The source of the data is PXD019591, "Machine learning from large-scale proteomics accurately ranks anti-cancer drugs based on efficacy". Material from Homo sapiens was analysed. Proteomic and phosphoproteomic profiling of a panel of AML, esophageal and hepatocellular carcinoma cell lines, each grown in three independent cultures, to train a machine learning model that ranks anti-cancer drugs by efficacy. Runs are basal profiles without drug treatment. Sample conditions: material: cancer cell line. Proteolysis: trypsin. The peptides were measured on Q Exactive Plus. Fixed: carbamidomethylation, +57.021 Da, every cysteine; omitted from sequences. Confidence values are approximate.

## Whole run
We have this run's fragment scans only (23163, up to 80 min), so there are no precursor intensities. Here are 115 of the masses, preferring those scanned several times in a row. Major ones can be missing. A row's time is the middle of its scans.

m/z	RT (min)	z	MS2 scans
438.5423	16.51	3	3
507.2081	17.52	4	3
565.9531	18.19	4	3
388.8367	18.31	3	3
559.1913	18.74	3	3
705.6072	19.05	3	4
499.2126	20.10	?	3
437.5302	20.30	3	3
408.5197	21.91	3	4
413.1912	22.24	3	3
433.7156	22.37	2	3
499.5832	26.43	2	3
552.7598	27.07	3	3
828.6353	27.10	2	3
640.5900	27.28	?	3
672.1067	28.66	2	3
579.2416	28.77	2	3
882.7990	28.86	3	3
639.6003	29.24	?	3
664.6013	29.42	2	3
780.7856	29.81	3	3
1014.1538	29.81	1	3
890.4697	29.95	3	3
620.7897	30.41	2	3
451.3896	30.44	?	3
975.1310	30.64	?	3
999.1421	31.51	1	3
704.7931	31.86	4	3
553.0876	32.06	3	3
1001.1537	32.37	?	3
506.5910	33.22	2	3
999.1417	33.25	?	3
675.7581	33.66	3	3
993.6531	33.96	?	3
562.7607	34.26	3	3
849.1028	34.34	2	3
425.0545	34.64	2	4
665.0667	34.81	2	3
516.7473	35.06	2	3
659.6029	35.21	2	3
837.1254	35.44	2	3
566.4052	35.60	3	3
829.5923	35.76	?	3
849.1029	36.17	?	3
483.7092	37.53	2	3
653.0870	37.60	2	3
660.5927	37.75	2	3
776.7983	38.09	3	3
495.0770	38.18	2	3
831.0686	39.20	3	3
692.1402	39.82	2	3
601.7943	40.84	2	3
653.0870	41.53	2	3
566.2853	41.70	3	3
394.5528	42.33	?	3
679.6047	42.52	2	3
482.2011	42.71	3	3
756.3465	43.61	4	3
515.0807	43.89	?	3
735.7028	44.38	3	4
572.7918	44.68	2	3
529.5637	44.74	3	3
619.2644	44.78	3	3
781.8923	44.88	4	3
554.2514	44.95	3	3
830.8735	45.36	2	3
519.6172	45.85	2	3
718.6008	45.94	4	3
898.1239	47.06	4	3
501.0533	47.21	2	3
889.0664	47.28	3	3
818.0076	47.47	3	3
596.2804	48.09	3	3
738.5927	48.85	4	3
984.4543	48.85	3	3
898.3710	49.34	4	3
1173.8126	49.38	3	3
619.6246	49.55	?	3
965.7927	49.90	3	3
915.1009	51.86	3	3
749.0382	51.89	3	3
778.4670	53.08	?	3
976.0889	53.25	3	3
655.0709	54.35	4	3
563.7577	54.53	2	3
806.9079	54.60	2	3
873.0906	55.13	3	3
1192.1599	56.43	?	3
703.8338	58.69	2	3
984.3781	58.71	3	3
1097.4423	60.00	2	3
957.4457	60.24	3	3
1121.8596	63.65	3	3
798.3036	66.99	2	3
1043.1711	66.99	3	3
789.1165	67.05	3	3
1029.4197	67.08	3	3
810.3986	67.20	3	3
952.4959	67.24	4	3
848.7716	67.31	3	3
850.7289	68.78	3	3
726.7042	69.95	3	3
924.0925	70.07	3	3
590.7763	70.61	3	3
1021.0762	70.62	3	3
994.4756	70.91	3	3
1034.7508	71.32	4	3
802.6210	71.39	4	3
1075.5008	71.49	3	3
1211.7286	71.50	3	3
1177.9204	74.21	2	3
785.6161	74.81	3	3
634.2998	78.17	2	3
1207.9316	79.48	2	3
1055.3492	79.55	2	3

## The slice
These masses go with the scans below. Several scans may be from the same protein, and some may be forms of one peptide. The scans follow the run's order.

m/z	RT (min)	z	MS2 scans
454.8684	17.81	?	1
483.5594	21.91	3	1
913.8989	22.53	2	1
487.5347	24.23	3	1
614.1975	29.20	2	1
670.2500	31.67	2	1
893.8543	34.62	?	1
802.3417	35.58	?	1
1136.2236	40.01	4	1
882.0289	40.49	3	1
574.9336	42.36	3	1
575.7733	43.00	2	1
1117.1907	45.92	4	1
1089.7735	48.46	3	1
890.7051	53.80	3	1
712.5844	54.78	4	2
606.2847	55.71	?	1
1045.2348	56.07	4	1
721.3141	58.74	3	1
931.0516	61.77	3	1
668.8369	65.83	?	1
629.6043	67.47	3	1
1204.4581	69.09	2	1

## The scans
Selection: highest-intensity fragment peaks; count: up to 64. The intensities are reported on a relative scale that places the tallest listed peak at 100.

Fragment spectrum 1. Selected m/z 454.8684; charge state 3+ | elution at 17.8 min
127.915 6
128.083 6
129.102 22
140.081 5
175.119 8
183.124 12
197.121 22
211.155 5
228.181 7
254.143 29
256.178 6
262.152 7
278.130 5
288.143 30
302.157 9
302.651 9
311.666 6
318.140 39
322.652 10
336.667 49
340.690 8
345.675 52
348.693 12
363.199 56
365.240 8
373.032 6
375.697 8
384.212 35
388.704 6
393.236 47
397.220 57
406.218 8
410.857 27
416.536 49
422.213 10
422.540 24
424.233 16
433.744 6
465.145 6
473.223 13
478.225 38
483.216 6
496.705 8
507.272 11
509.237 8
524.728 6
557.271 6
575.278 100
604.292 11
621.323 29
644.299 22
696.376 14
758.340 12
Sequences that fit:
* RVHNNS(+79.97)PDTSR (very strong)
Source protein: BUD13 homolog (BUD13, Q9BRD0)
Interpreted peaks: 175.119 y1 | 262.152 y2 | 363.199 y3 | 478.225 y4 | 575.278 y5 | 288.143 y5^2+ | 256.178 b2 | 393.236 b3 | 197.121 b3^2+ | 507.272 b4 | 254.143 b4^2+ | 621.323 b5 | 557.271 y5-H2O | 644.299 y6-H3PO4 | 322.652 y6-H3PO4^2+ | 758.340 y7-H3PO4 | 604.292 b5-NH3 | 302.157 b5-H2O^2+ | 302.651 b5-NH3^2+ | 345.675 b6-H3PO4^2+ | 228.181 a2 | 365.240 a3 | 422.213 precursor-H3PO4^3+

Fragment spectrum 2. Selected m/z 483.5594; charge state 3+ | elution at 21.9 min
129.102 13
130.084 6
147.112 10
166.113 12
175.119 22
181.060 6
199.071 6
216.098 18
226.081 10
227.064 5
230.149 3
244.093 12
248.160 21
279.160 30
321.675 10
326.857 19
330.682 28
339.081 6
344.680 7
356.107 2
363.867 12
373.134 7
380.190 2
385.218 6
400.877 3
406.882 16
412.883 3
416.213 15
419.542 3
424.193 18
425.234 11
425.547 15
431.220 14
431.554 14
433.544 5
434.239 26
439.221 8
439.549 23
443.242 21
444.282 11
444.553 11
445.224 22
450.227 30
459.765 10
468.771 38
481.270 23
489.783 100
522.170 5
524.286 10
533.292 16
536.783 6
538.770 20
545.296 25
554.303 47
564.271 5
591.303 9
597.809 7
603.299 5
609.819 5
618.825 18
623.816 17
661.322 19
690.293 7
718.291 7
Sequences that fit:
* NEEPVRS(+79.97)PERR (very strong)
Source protein: SWI/SNF complex subunit SMARCC1 (SMARCC1, Q92922)
Interpreted peaks: 175.119 y1 | 166.113 y2^2+ | 279.160 y4^2+ | 538.770 y8^2+ | 244.093 b2 | 373.134 b3 | 489.783 y8-H3PO4^2+ | 554.303 y9-H3PO4^2+ | 618.825 y10-H3PO4^2+ | 226.081 b2-H2O | 227.064 b2-NH3 | 356.107 b3-NH3 | 216.098 a2

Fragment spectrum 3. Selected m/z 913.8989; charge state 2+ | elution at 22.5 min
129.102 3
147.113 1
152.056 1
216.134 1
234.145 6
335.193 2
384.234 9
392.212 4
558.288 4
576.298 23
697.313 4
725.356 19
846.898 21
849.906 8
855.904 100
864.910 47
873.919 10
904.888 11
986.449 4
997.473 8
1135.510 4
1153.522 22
Sequences that fit:
* VQRPEDASGGSS(+79.97)PSGTSK (strong)
Source protein: Ena/VASP-like protein (EVL, Q9UI08)
Interpreted peaks: 147.113 y1 | 234.145 y2 | 335.193 y3 | 392.212 y4 | 576.298 y6 | 384.234 b3 | 725.356 b6 | 997.473 b10 | 129.102 y1-H2O | 216.134 y2-H2O | 558.288 y6-H2O | 1153.522 b12-H3PO4 | 864.910 precursor-H3PO4^2+ | 904.888 precursor-H2O^2+

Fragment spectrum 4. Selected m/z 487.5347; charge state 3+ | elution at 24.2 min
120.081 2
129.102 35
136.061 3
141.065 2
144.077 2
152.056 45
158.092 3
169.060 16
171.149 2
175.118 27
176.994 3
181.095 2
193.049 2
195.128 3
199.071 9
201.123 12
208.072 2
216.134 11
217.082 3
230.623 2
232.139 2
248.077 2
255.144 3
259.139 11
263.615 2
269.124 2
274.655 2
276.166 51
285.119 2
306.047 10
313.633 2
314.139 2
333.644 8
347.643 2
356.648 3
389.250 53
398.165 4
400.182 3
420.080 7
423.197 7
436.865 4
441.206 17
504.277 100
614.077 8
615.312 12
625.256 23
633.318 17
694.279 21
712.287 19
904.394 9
Sequences that fit:
* EGGSKS(+79.97)DSEDITR (weak)
* EGGS(+79.97)KSDSEDITR (very weak)
* EGGSKSDS(+79.97)EDITR (very weak)
Too few site-determining ions to place the modification firmly.
Source protein: Homeobox protein Meis1 (MEIS1, O00470)
Interpreted peaks (top candidate): 175.118 y1 | 276.166 y2 | 389.250 y3 | 195.128 y3^2+ | 504.277 y4 | 633.318 y5 | 158.092 y1-NH3 | 259.139 y2-NH3 | 615.312 y5-H2O | 904.394 y8-H3PO4 | 169.060 b2-H2O | 441.206 b5-H2O | 199.071 internal SE-H2O | 216.134 internal SK | 217.082 internal SE

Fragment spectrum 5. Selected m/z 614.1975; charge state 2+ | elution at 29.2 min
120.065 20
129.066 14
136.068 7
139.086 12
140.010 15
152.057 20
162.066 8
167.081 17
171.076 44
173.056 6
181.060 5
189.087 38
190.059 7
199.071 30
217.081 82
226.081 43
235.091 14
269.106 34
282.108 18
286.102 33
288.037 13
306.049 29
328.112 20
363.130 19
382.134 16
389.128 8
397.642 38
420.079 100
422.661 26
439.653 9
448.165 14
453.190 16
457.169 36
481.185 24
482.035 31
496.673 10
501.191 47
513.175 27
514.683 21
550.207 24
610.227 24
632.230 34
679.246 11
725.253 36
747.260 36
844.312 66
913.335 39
Sequences that fit:
* TDS(+79.97)PDMHEDT (very strong)
Source protein: DET1- and DDB1-associated protein 1 (DDA1, Q9BW61)
Interpreted peaks: 120.065 y1 | 235.091 y2 | 501.191 y4 | 632.230 y5 | 747.260 y6 | 844.312 y7 | 422.661 y7^2+ | 217.081 b2 | 913.335 y8-H3PO4 | 457.169 y8-H3PO4^2+ | 514.683 y9-H3PO4^2+ | 199.071 b2-H2O | 286.102 b3-H3PO4 | 448.165 b8-H3PO4^2+ | 189.087 a2 | 269.106 internal MH | 382.134 internal HED | 481.185 internal PDMH | 513.175 internal DMHE | 610.227 internal PDMHE | 725.253 internal PDMHED

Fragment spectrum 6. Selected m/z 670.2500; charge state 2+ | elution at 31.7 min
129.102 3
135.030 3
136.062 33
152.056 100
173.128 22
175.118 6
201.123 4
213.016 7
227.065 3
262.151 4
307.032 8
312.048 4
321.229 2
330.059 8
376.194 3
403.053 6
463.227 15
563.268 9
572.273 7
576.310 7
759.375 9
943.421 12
Sequences that fit:
* TVS(+79.97)DNS(+79.97)LSNSR (strong)
* T(+79.97)VSDNS(+79.97)LSNSR (very weak)
Too few site-determining ions to place the modification firmly.
Source protein: Formin-binding protein 1 (FNBP1, Q96RU3)
Interpreted peaks (top candidate): 175.118 y1 | 262.151 y2 | 376.194 y3 | 463.227 y4 | 576.310 y5 | 201.123 b2 | 759.375 y7-H3PO4 | 173.128 a2

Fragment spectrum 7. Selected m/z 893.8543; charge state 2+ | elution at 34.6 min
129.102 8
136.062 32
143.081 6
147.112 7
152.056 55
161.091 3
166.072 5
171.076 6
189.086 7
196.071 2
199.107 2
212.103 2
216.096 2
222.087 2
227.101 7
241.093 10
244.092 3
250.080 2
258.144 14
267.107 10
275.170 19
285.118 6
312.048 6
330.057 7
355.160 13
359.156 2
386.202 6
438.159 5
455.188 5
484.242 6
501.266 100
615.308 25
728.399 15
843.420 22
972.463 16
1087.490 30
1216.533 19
Sequences that fit:
* TSS(+79.97)TNEDEDLNPEQK (weak)
* TSST(+79.97)NEDEDLNPEQK (very weak)
* TS(+79.97)STNEDEDLNPEQK (very weak)
Too few site-determining ions to place the modification firmly.
Source protein: Transcription factor 12 (TCF12, Q99081)
Interpreted peaks (top candidate): 147.112 y1 | 275.170 y2 | 501.266 y4 | 615.308 y5 | 728.399 y6 | 843.420 y7 | 972.463 y8 | 1087.490 y9 | 1216.533 y10 | 189.086 b2 | 129.102 y1-H2O | 258.144 y2-NH3 | 386.202 y3-H2O | 484.242 y4-NH3 | 171.076 b2-H2O | 359.156 b4-H3PO4 | 161.091 a2 | 199.107 internal PE-CO | 212.103 internal NP | 216.096 internal TN | 227.101 internal PE | 244.092 internal NE | 355.160 internal PEQ

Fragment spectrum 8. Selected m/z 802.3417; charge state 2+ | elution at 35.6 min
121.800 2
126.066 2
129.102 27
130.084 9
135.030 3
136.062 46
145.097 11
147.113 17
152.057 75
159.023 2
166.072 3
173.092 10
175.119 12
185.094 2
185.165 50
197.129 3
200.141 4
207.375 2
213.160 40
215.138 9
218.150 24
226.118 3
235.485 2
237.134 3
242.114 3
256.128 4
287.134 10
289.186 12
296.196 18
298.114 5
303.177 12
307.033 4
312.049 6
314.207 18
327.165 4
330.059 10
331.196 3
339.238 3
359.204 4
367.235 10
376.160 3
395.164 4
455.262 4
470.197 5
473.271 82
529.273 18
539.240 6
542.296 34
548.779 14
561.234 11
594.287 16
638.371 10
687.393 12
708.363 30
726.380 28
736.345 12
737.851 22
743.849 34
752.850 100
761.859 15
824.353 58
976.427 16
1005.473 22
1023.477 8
Sequences that fit:
* VLTANS(+79.97)NPSS(+79.97)PSAAK (strong)
Source protein: MRG/MORF4L-binding protein (MRGBP, Q9NV56)
Interpreted peaks: 147.113 y1 | 218.150 y2 | 289.186 y3 | 473.271 y5 | 824.353 y8 | 213.160 b2 | 314.207 b3 | 129.102 y1-H2O | 130.084 y1-NH3 | 200.141 y2-H2O | 455.262 y5-H2O | 542.296 y6-H3PO4 | 726.380 y8-H3PO4 | 561.234 y11-H3PO4^2+ | 296.196 b3-H2O | 367.235 b4-H2O | 185.165 a2 | 256.128 internal PSA | 287.134 internal TAN | 327.165 internal PSAA

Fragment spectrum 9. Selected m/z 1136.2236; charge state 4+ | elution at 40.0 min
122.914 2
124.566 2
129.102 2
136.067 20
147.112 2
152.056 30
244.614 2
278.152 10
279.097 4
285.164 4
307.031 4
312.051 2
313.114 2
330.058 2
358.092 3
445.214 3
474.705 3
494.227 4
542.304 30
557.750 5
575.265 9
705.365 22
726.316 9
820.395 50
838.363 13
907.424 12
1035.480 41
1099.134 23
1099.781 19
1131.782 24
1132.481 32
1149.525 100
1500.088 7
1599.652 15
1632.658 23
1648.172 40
Sequences that fit:
* RQSGLYDSQNPPTVNNCAQDRES(+79.97)PDGSYTEEQSQESEMK (moderate)
* RQSGLYDSQNPPT(+79.97)VNNCAQDRESPDGSYTEEQSQESEMK (very weak)
* RQSGLYDSQNPPTVNNCAQDRESPDGS(+79.97)YTEEQSQESEMK (very weak)
Too few site-determining ions to place the modification firmly.
Source protein: Formin-binding protein 1 (FNBP1, Q96RU3), if the peptide is right
Interpreted peaks (top candidate): 147.112 y1 | 278.152 y2 | 494.227 y4 | 838.363 y7 | 1632.658 y14 | 1131.782 y29^3+ | 285.164 b2 | 542.304 b5 | 705.365 b6 | 820.395 b7 | 907.424 b8 | 1035.480 b9 | 1149.525 b10 | 575.265 b10^2+ | 129.102 y1-H2O | 474.705 y8-H2O^2+ | 1599.652 y28-H3PO4^2+ | 1648.172 y29-H3PO4^2+ | 445.214 b8-H2O^2+ | 279.097 internal YD

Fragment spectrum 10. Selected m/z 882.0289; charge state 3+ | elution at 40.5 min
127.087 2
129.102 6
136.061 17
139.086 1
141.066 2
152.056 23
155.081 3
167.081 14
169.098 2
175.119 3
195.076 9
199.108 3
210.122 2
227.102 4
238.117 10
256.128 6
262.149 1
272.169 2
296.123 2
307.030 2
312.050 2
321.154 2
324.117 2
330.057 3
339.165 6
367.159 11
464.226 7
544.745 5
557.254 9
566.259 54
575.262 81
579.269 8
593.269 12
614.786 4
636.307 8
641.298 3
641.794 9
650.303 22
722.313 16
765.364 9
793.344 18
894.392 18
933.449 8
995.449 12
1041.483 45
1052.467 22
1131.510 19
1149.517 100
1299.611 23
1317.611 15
Sequences that fit:
* AS(+79.97)PEPQRENAS(+79.97)PAPGTTAEEAMSR (very strong)
Source protein: Large proline-rich protein BAG6 (BAG6, P46379)
Interpreted peaks: 175.119 y1 | 262.149 y2 | 464.226 y4 | 593.269 y5 | 722.313 y6 | 793.344 y7 | 894.392 y8 | 995.449 y9 | 1052.467 y10 | 1149.517 y11 | 575.262 y11^2+ | 1317.611 y13 | 1131.510 y11-H2O | 566.259 y11-H2O^2+ | 1299.611 y13-H2O | 650.303 y13-H2O^2+ | 1041.483 y20-H3PO4^2+ | 141.066 b2-H3PO4 | 238.117 b3-H3PO4 | 367.159 b4-H3PO4 | 127.087 internal PG-CO | 155.081 internal PG | 169.098 internal PA | 199.108 internal PE-CO | 227.102 internal PE | 256.128 internal PGT | 557.254 internal PGTTAE

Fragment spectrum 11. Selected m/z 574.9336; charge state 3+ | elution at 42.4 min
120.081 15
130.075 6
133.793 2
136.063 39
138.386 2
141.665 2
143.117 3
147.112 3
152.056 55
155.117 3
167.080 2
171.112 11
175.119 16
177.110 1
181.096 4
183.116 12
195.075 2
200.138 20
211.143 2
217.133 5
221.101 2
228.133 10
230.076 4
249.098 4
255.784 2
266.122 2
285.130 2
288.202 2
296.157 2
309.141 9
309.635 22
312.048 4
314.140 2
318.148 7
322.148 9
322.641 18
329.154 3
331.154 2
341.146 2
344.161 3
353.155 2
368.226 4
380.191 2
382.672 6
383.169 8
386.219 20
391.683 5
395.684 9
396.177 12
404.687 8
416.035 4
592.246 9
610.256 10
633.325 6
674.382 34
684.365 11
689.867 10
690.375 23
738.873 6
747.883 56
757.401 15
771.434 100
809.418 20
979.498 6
Sequences that fit:
* QHSSTS(+79.97)PFPTSTPLR (moderate)
* QHSS(+79.97)TSPFPTSTPLR (very weak)
* QHSST(+79.97)SPFPTSTPLR (very weak)
Too few site-determining ions to place the modification firmly.
Source protein: Chromatin assembly factor 1 subunit A (CHAF1A, Q13111)
Interpreted peaks (top candidate): 175.119 y1 | 288.202 y2 | 674.382 y6 | 771.434 y7 | 386.219 y7^2+ | 266.122 b2 | 353.155 b3 | 368.226 y3-NH3 | 249.098 b2-NH3 | 610.256 b6-H3PO4 | 120.081 F immonium

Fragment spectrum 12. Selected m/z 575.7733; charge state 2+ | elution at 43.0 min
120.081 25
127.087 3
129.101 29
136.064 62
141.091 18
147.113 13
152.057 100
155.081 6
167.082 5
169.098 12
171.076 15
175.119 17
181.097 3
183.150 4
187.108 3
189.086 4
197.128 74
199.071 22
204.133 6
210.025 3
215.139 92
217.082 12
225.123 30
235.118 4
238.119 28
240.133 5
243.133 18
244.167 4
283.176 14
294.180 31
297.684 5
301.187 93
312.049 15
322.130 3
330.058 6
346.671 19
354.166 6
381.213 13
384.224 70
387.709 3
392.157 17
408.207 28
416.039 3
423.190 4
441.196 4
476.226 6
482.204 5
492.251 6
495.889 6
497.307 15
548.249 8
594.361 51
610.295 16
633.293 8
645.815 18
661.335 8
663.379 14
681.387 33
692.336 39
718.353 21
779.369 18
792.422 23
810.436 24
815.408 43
Sequences that fit:
* ELESPLT(+79.97)PGK (very strong)
Source protein: Zinc finger protein 609 (ZNF609, O15014)
Interpreted peaks: 147.113 y1 | 204.133 y2 | 301.187 y3 | 482.204 y4 | 692.336 y6 | 346.671 y6^2+ | 779.369 y7 | 243.133 b2 | 129.101 y1-H2O | 187.108 y2-NH3 | 283.176 y3-H2O | 384.224 y4-H3PO4 | 497.307 y5-H3PO4 | 594.361 y6-H3PO4 | 297.684 y6-H3PO4^2+ | 681.387 y7-H3PO4 | 810.436 y8-H3PO4 | 225.123 b2-H2O | 354.166 b3-H2O | 441.196 b4-H2O | 215.139 a2 | 127.087 internal PG-CO | 155.081 internal PG | 189.086 internal ES-CO | 199.071 internal ES-H2O | 217.082 internal ES | 392.157 internal PLT(+79.97)

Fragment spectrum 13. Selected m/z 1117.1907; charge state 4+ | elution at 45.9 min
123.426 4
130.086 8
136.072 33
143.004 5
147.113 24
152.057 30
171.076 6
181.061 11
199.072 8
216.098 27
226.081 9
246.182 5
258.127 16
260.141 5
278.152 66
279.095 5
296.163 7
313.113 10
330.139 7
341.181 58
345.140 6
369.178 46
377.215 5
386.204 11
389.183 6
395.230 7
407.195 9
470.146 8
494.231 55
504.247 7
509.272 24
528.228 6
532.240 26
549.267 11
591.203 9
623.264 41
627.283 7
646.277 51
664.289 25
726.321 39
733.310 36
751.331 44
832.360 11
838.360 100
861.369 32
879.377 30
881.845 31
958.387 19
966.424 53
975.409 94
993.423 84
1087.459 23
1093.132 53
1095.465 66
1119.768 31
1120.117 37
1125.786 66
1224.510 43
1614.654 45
Sequences that fit:
* QSGLYDSQNPPTVNNCAQDRES(+79.97)PDGS(+79.97)YTEEQSQESEMK (weak)
* QSGLYDSQNPPT(+79.97)VNNCAQDRESPDGS(+79.97)YTEEQSQESEMK (very weak)
* QSGLYDSQNPPT(+79.97)VNNCAQDRES(+79.97)PDGSYTEEQSQESEMK (very weak)
Too few site-determining ions to place the modification firmly.
Source protein: Formin-binding protein 1 (FNBP1, Q96RU3), if the peptide is right
Interpreted peaks (top candidate): 147.113 y1 | 278.152 y2 | 407.195 y3 | 494.231 y4 | 623.264 y5 | 838.360 y7 | 966.424 y8 | 1095.465 y9 | 1224.510 y10 | 216.098 b2 | 386.204 b4 | 549.267 b5 | 664.289 b6 | 751.331 b7 | 879.377 b8 | 993.423 b9 | 130.086 y1-NH3 | 260.141 y2-H2O | 389.183 y3-H2O | 1614.654 y14-H3PO4 | 199.072 b2-NH3 | 369.178 b4-NH3 | 532.240 b5-NH3 | 646.277 b6-H2O | 733.310 b7-H2O | 861.369 b8-H2O | 975.409 b9-H2O | 279.095 internal YD | 296.163 internal PPT | 330.139 internal SQN | 345.140 internal EQS | 395.230 internal PPTV | 509.272 internal PPTVN

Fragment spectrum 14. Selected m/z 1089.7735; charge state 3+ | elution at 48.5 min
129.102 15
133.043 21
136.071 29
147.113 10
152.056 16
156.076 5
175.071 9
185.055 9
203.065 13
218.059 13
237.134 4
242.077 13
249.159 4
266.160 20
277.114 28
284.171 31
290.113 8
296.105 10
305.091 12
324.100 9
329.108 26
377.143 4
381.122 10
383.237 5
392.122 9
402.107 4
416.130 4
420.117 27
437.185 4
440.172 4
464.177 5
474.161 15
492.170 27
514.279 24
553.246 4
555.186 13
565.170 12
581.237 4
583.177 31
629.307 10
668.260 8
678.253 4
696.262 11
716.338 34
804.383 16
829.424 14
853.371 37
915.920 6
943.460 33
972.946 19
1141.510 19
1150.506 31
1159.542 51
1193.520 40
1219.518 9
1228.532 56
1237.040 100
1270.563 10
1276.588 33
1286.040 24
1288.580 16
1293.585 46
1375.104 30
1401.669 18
Sequences that fit:
* DSGCYISSGNS(+79.97)DNGKEDLESENLSDMVHK (moderate)
* DSGCYIS(+79.97)SGNSDNGKEDLESENLSDMVHK (very weak)
* DSGCYISS(+79.97)GNSDNGKEDLESENLSDMVHK (very weak)
Too few site-determining ions to place the modification firmly.
Source protein: SAM domain-containing protein SAMSN-1 (SAMSN1, Q9NSI8)
Interpreted peaks (top candidate): 147.113 y1 | 284.171 y2 | 383.237 y3 | 514.279 y4 | 629.307 y5 | 716.338 y6 | 829.424 y7 | 943.460 y8 | 1159.542 y10 | 1288.580 y11 | 1401.669 y12 | 915.920 y16^2+ | 972.946 y17^2+ | 203.065 b2 | 420.117 b4 | 583.177 b5 | 696.262 b6 | 129.102 y1-H2O | 266.160 y2-H2O | 1141.510 y10-H2O | 1270.563 y11-H2O | 1150.506 y21-H3PO4^2+ | 185.055 b2-H2O | 242.077 b3-H2O | 402.107 b4-H2O | 565.170 b5-H2O | 678.253 b6-H2O | 175.071 a2 | 392.122 a4 | 555.186 a5 | 305.091 internal SGC | 381.122 internal GCY | 437.185 internal CYI | 133.043 C(cam) immonium

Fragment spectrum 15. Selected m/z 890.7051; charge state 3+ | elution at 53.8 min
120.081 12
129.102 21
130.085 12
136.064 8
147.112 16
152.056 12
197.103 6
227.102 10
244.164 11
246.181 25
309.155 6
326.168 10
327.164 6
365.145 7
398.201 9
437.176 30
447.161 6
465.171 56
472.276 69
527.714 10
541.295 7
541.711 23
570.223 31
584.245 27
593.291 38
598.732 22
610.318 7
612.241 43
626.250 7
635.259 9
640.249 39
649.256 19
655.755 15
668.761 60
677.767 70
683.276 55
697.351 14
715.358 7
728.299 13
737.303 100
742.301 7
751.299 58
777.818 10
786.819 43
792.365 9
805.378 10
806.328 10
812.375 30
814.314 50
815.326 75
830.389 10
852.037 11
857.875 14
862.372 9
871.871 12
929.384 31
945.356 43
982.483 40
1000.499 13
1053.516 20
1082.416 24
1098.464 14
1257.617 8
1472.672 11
Sequences that fit: no reliable match

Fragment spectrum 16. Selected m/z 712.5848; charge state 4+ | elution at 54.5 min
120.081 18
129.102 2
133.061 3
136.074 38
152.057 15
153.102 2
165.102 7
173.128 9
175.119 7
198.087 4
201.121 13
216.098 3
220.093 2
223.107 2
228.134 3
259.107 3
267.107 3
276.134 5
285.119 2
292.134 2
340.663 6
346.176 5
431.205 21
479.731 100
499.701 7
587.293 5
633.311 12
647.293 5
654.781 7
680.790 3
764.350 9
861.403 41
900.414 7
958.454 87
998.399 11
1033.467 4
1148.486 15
Sequences that fit:
* LSYPPHSVS(+79.97)PTDINTSLPPMSSFHR (weak)
* LSYPPHSVSPTDINTS(+79.97)LPPMSSFHR (very weak)
* LSYPPHS(+79.97)VSPTDINTSLPPMSSFHR (very weak)
* LSYPPHSVSPTDINT(+79.97)SLPPMSSFHR (very weak)
Too few site-determining ions to place the modification firmly.
Source protein: Transcription factor 12 (TCF12, Q99081)
Interpreted peaks (top candidate): 175.119 y1 | 633.311 y5 | 764.350 y6 | 861.403 y7 | 431.205 y7^2+ | 958.454 y8 | 479.731 y8^2+ | 1033.467 y18^2+ | 201.121 b2 | 346.176 b3-H2O | 173.128 a2 | 198.087 internal NT-H2O | 216.098 internal NT | 228.134 internal IN | 120.081 F immonium | 136.074 Y immonium

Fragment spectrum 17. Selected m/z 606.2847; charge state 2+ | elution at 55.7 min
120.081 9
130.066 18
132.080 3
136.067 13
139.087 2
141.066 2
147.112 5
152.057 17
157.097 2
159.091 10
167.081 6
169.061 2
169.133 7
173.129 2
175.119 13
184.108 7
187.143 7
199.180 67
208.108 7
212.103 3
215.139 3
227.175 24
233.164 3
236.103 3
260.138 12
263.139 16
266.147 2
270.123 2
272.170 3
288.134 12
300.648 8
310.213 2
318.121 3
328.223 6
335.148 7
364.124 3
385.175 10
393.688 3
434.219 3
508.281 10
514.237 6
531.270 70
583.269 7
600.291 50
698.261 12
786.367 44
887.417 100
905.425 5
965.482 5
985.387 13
Sequences that fit:
* LITWS(+79.97)PVCR (very strong)
Source protein: Glutathione peroxidase 1 (GPX1, P07203)
Interpreted peaks: 175.119 y1 | 335.148 y2 | 434.219 y3 | 531.270 y4 | 698.261 y5 | 985.387 y7 | 227.175 b2 | 328.223 b3 | 318.121 y2-NH3 | 514.237 y4-NH3 | 600.291 y5-H3PO4 | 300.648 y5-H3PO4^2+ | 786.367 y6-H3PO4 | 393.688 y6-H3PO4^2+ | 887.417 y7-H3PO4 | 310.213 b3-H2O | 199.180 a2 | 187.143 internal IT-CO | 215.139 internal IT | 260.138 internal TW-CO | 270.123 internal TW-H2O | 288.134 internal TW | 364.124 internal S(+79.97)PV | 159.091 W immonium

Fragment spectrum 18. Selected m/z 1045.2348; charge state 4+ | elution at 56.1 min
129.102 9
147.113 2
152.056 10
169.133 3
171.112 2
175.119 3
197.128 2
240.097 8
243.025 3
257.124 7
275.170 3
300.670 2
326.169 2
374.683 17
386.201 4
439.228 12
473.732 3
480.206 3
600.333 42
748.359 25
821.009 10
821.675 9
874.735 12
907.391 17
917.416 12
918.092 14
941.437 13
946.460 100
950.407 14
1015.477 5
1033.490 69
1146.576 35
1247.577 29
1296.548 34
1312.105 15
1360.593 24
Sequences that fit:
* (-17.03)-QLS(+79.97)ADSAEAHSAHQQPPHYTTSALQQALLSPTPPDYTR (very weak)
* (-17.03)-QLSADSAEAHSAHQQPPHYTTS(+79.97)ALQQALLSPTPPDYTR (very weak)
* (-17.03)-QLSADSAEAHS(+79.97)AHQQPPHYTTSALQQALLSPTPPDYTR (very weak)
* (-17.03)-QLSADSAEAHSAHQQPPHY(+79.97)TTSALQQALLSPTPPDYTR (very weak)
Too few site-determining ions to place the modification firmly.
Source protein: a variant or close relative of Serine/threonine-protein kinase SIK3 (SIK3, Q9Y2K2), if the peptide is right
Interpreted peaks (top candidate): 175.119 y1 | 439.228 y3 | 748.359 y6 | 374.683 y6^2+ | 946.460 y8 | 473.732 y8^2+ | 1033.490 y9 | 1146.576 y10 | 1296.548 b24^2+ | 1360.593 b25^2+ | 907.391 b25^3+ | 1015.477 y9-H2O | 480.206 b5-H3PO4 | 1247.577 b24-H3PO4^2+ | 197.128 a2 | 257.124 internal QQ

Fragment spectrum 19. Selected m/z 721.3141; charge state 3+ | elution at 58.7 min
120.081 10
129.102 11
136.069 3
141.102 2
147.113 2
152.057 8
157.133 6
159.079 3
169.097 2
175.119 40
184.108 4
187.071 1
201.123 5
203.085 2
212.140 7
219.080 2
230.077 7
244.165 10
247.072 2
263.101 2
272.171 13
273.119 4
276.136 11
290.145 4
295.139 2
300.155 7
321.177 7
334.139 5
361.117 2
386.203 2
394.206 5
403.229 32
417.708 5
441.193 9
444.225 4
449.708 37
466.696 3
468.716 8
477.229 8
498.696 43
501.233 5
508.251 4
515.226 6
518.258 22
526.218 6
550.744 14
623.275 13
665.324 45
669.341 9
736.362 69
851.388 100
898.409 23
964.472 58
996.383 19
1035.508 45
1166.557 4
Sequences that fit:
* M(+15.99)KPAGS(+79.97)VNDMALDAFDLDR (very strong)
Source protein: Ena/VASP-like protein (EVL, Q9UI08)
Interpreted peaks: 175.119 y1 | 290.145 y2 | 403.229 y3 | 518.258 y4 | 665.324 y5 | 736.362 y6 | 851.388 y7 | 964.472 y8 | 1035.508 y9 | 1166.557 y10 | 276.136 b2 | 444.225 b4 | 996.383 b9 | 498.696 b9^2+ | 273.119 y2-NH3 | 386.203 y3-NH3 | 501.233 y4-NH3 | 212.140 b2-CH4SO | 669.341 b7-H3PO4 | 898.409 b9-H3PO4 | 449.708 b9-H3PO4^2+ | 515.226 b10-H3PO4^2+ | 550.744 b11-H3PO4^2+ | 141.102 internal PA-CO | 169.097 internal PA | 187.071 internal DA | 203.085 internal MA | 219.080 internal DM-CO | 230.077 internal ND | 247.072 internal DM | 263.101 internal FD | 300.155 internal ALD | 334.139 internal DAF | 361.117 internal NDM | 120.081 F immonium

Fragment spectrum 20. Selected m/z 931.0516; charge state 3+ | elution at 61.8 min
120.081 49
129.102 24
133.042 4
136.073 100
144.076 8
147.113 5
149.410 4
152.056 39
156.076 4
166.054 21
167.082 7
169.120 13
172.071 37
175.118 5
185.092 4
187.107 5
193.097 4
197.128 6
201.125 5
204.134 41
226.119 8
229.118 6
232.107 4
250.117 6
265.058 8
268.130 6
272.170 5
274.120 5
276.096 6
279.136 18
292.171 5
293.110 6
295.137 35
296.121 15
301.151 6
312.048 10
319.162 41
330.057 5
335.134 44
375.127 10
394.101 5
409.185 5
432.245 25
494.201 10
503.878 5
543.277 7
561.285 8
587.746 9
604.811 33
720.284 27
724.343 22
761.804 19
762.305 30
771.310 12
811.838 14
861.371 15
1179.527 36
Sequences that fit: no confident match

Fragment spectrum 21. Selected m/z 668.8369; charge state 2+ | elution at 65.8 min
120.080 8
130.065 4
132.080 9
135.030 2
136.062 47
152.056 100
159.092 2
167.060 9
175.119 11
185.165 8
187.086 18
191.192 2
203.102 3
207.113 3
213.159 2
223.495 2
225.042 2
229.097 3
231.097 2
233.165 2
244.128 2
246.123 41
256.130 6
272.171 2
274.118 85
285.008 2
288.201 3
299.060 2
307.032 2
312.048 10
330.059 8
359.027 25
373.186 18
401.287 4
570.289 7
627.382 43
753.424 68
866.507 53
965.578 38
Sequences that fit:
* SWVIGS(+79.97)PEILR (very strong)
Source protein: Microtubule-associated serine/threonine-protein kinase 2 (MAST2, Q6P0Q8)
Interpreted peaks: 175.119 y1 | 288.201 y2 | 401.287 y3 | 627.382 y5 | 274.118 b2 | 373.186 b3 | 753.424 y7-H3PO4 | 866.507 y8-H3PO4 | 965.578 y9-H3PO4 | 246.123 a2 | 185.165 internal VI-CO | 213.159 internal VI | 159.092 W immonium

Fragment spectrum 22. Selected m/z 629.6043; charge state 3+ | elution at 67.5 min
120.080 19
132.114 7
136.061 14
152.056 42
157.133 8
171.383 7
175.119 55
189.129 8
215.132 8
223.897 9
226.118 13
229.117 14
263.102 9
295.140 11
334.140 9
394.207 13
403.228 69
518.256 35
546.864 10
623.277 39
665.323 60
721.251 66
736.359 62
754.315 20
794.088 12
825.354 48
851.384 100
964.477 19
Compared with scan 19, this peptide measures about 275.13 Da lighter. Recurring here: scan 19's y1, y3, y4, y5, y6, y7 and y8. Moved by the same mass: scan 19's b9 to 721.251 (b7 here).
Sequences that fit:
* PAGS(+79.97)VNDMALDAFDLDR (very strong)
Source protein: Ena/VASP-like protein (EVL, Q9UI08)
Interpreted peaks: 175.119 y1 | 403.228 y3 | 518.256 y4 | 665.323 y5 | 736.359 y6 | 851.384 y7 | 964.477 y8 | 226.118 b3 | 721.251 b7 | 295.140 b4-H3PO4 | 394.207 b5-H3PO4 | 623.277 b7-H3PO4 | 754.315 b8-H3PO4 | 825.354 b9-H3PO4 | 229.117 internal LD | 263.102 internal FD | 334.140 internal DAF | 120.080 F immonium

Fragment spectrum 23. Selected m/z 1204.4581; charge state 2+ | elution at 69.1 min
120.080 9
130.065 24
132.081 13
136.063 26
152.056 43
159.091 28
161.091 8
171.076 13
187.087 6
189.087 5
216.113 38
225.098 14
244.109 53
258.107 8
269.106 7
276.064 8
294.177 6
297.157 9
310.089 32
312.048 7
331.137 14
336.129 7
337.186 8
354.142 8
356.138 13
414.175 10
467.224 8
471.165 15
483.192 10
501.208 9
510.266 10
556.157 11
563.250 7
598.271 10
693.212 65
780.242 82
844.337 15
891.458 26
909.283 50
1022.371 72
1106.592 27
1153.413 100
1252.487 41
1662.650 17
Sequences that fit:
* GWSTSENS(+79.97)LNVMLESHMDCM (strong)
Source protein: Histone chaperone ASF1A (ASF1A, Q9Y294)
Interpreted peaks: 310.089 y2 | 556.157 y4 | 693.212 y5 | 780.242 y6 | 909.283 y7 | 1022.371 y8 | 1153.413 y9 | 1252.487 y10 | 244.109 b2 | 331.137 b3 | 1662.650 y14-H3PO4 | 414.175 b4-H2O | 501.208 b5-H2O | 216.113 a2 | 161.091 internal ST-CO | 171.076 internal ST-H2O | 189.087 internal ST | 225.098 internal SH | 269.106 internal HM | 276.064 internal DC | 336.129 internal ESH-H2O | 354.142 internal ESH | 356.138 internal SHM | 467.224 internal LESH | 471.165 internal SHMD | 159.091 W immonium

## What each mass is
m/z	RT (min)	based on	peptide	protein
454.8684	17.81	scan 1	RVHNNS(+79.97)PDTSR	BUD13
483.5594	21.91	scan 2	NEEPVRS(+79.97)PERR	SMARCC1
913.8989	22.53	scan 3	VQRPEDASGGSS(+79.97)PSGTSK	EVL
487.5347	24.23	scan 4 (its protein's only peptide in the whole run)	EGGSKS(+79.97)DSEDITR (site uncertain)	MEIS1 (rests on one peptide)
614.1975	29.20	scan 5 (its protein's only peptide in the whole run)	TDS(+79.97)PDMHEDT	DDA1 (rests on one peptide)
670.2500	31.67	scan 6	TVS(+79.97)DNS(+79.97)LSNSR (site uncertain)	FNBP1
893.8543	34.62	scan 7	TSS(+79.97)TNEDEDLNPEQK (site uncertain)	TCF12
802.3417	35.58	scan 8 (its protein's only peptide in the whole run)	VLTANS(+79.97)NPSS(+79.97)PSAAK	MRGBP (rests on one peptide)
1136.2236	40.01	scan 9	RQSGLYDSQNPPTVNNCAQDRES(+79.97)PDGSYTEEQSQESEMK (uncertain)	FNBP1, if the peptide is right
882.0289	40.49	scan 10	AS(+79.97)PEPQRENAS(+79.97)PAPGTTAEEAMSR	BAG6
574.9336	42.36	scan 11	QHSSTS(+79.97)PFPTSTPLR (site uncertain)	CHAF1A
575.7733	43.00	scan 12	ELESPLT(+79.97)PGK	ZNF609
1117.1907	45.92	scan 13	QSGLYDSQNPPTVNNCAQDRES(+79.97)PDGS(+79.97)YTEEQSQESEMK (uncertain)	FNBP1, if the peptide is right
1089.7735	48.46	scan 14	DSGCYISSGNS(+79.97)DNGKEDLESENLSDMVHK (site uncertain)	SAMSN1
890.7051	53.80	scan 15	unknown	-
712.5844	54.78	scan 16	LSYPPHSVS(+79.97)PTDINTSLPPMSSFHR (site uncertain)	TCF12
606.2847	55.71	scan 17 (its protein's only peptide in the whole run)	LITWS(+79.97)PVCR	GPX1 (rests on one peptide)
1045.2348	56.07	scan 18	(-17.03)-QLS(+79.97)ADSAEAHSAHQQPPHYTTSALQQALLSPTPPDYTR (only a guess)	a variant or close relative of SIK3, if the peptide is right
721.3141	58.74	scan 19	M(+15.99)KPAGS(+79.97)VNDMALDAFDLDR	EVL
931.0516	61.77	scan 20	unknown	-
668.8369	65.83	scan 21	SWVIGS(+79.97)PEILR	MAST2
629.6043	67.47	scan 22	PAGS(+79.97)VNDMALDAFDLDR	EVL
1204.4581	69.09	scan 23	GWSTSENS(+79.97)LNVMLESHMDCM	ASF1A

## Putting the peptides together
- Scans 3, 19 and 22: 3 peptides of Ena/VASP-like protein (EVL, Q9UI08). These scans cover residues 235-252 and 364-382 of its 416 residues.
- Scans 7 and 16: 2 peptides of Transcription factor 12 (TCF12, Q99081). These scans cover residues 275-299 and 557-571 of its 682 residues.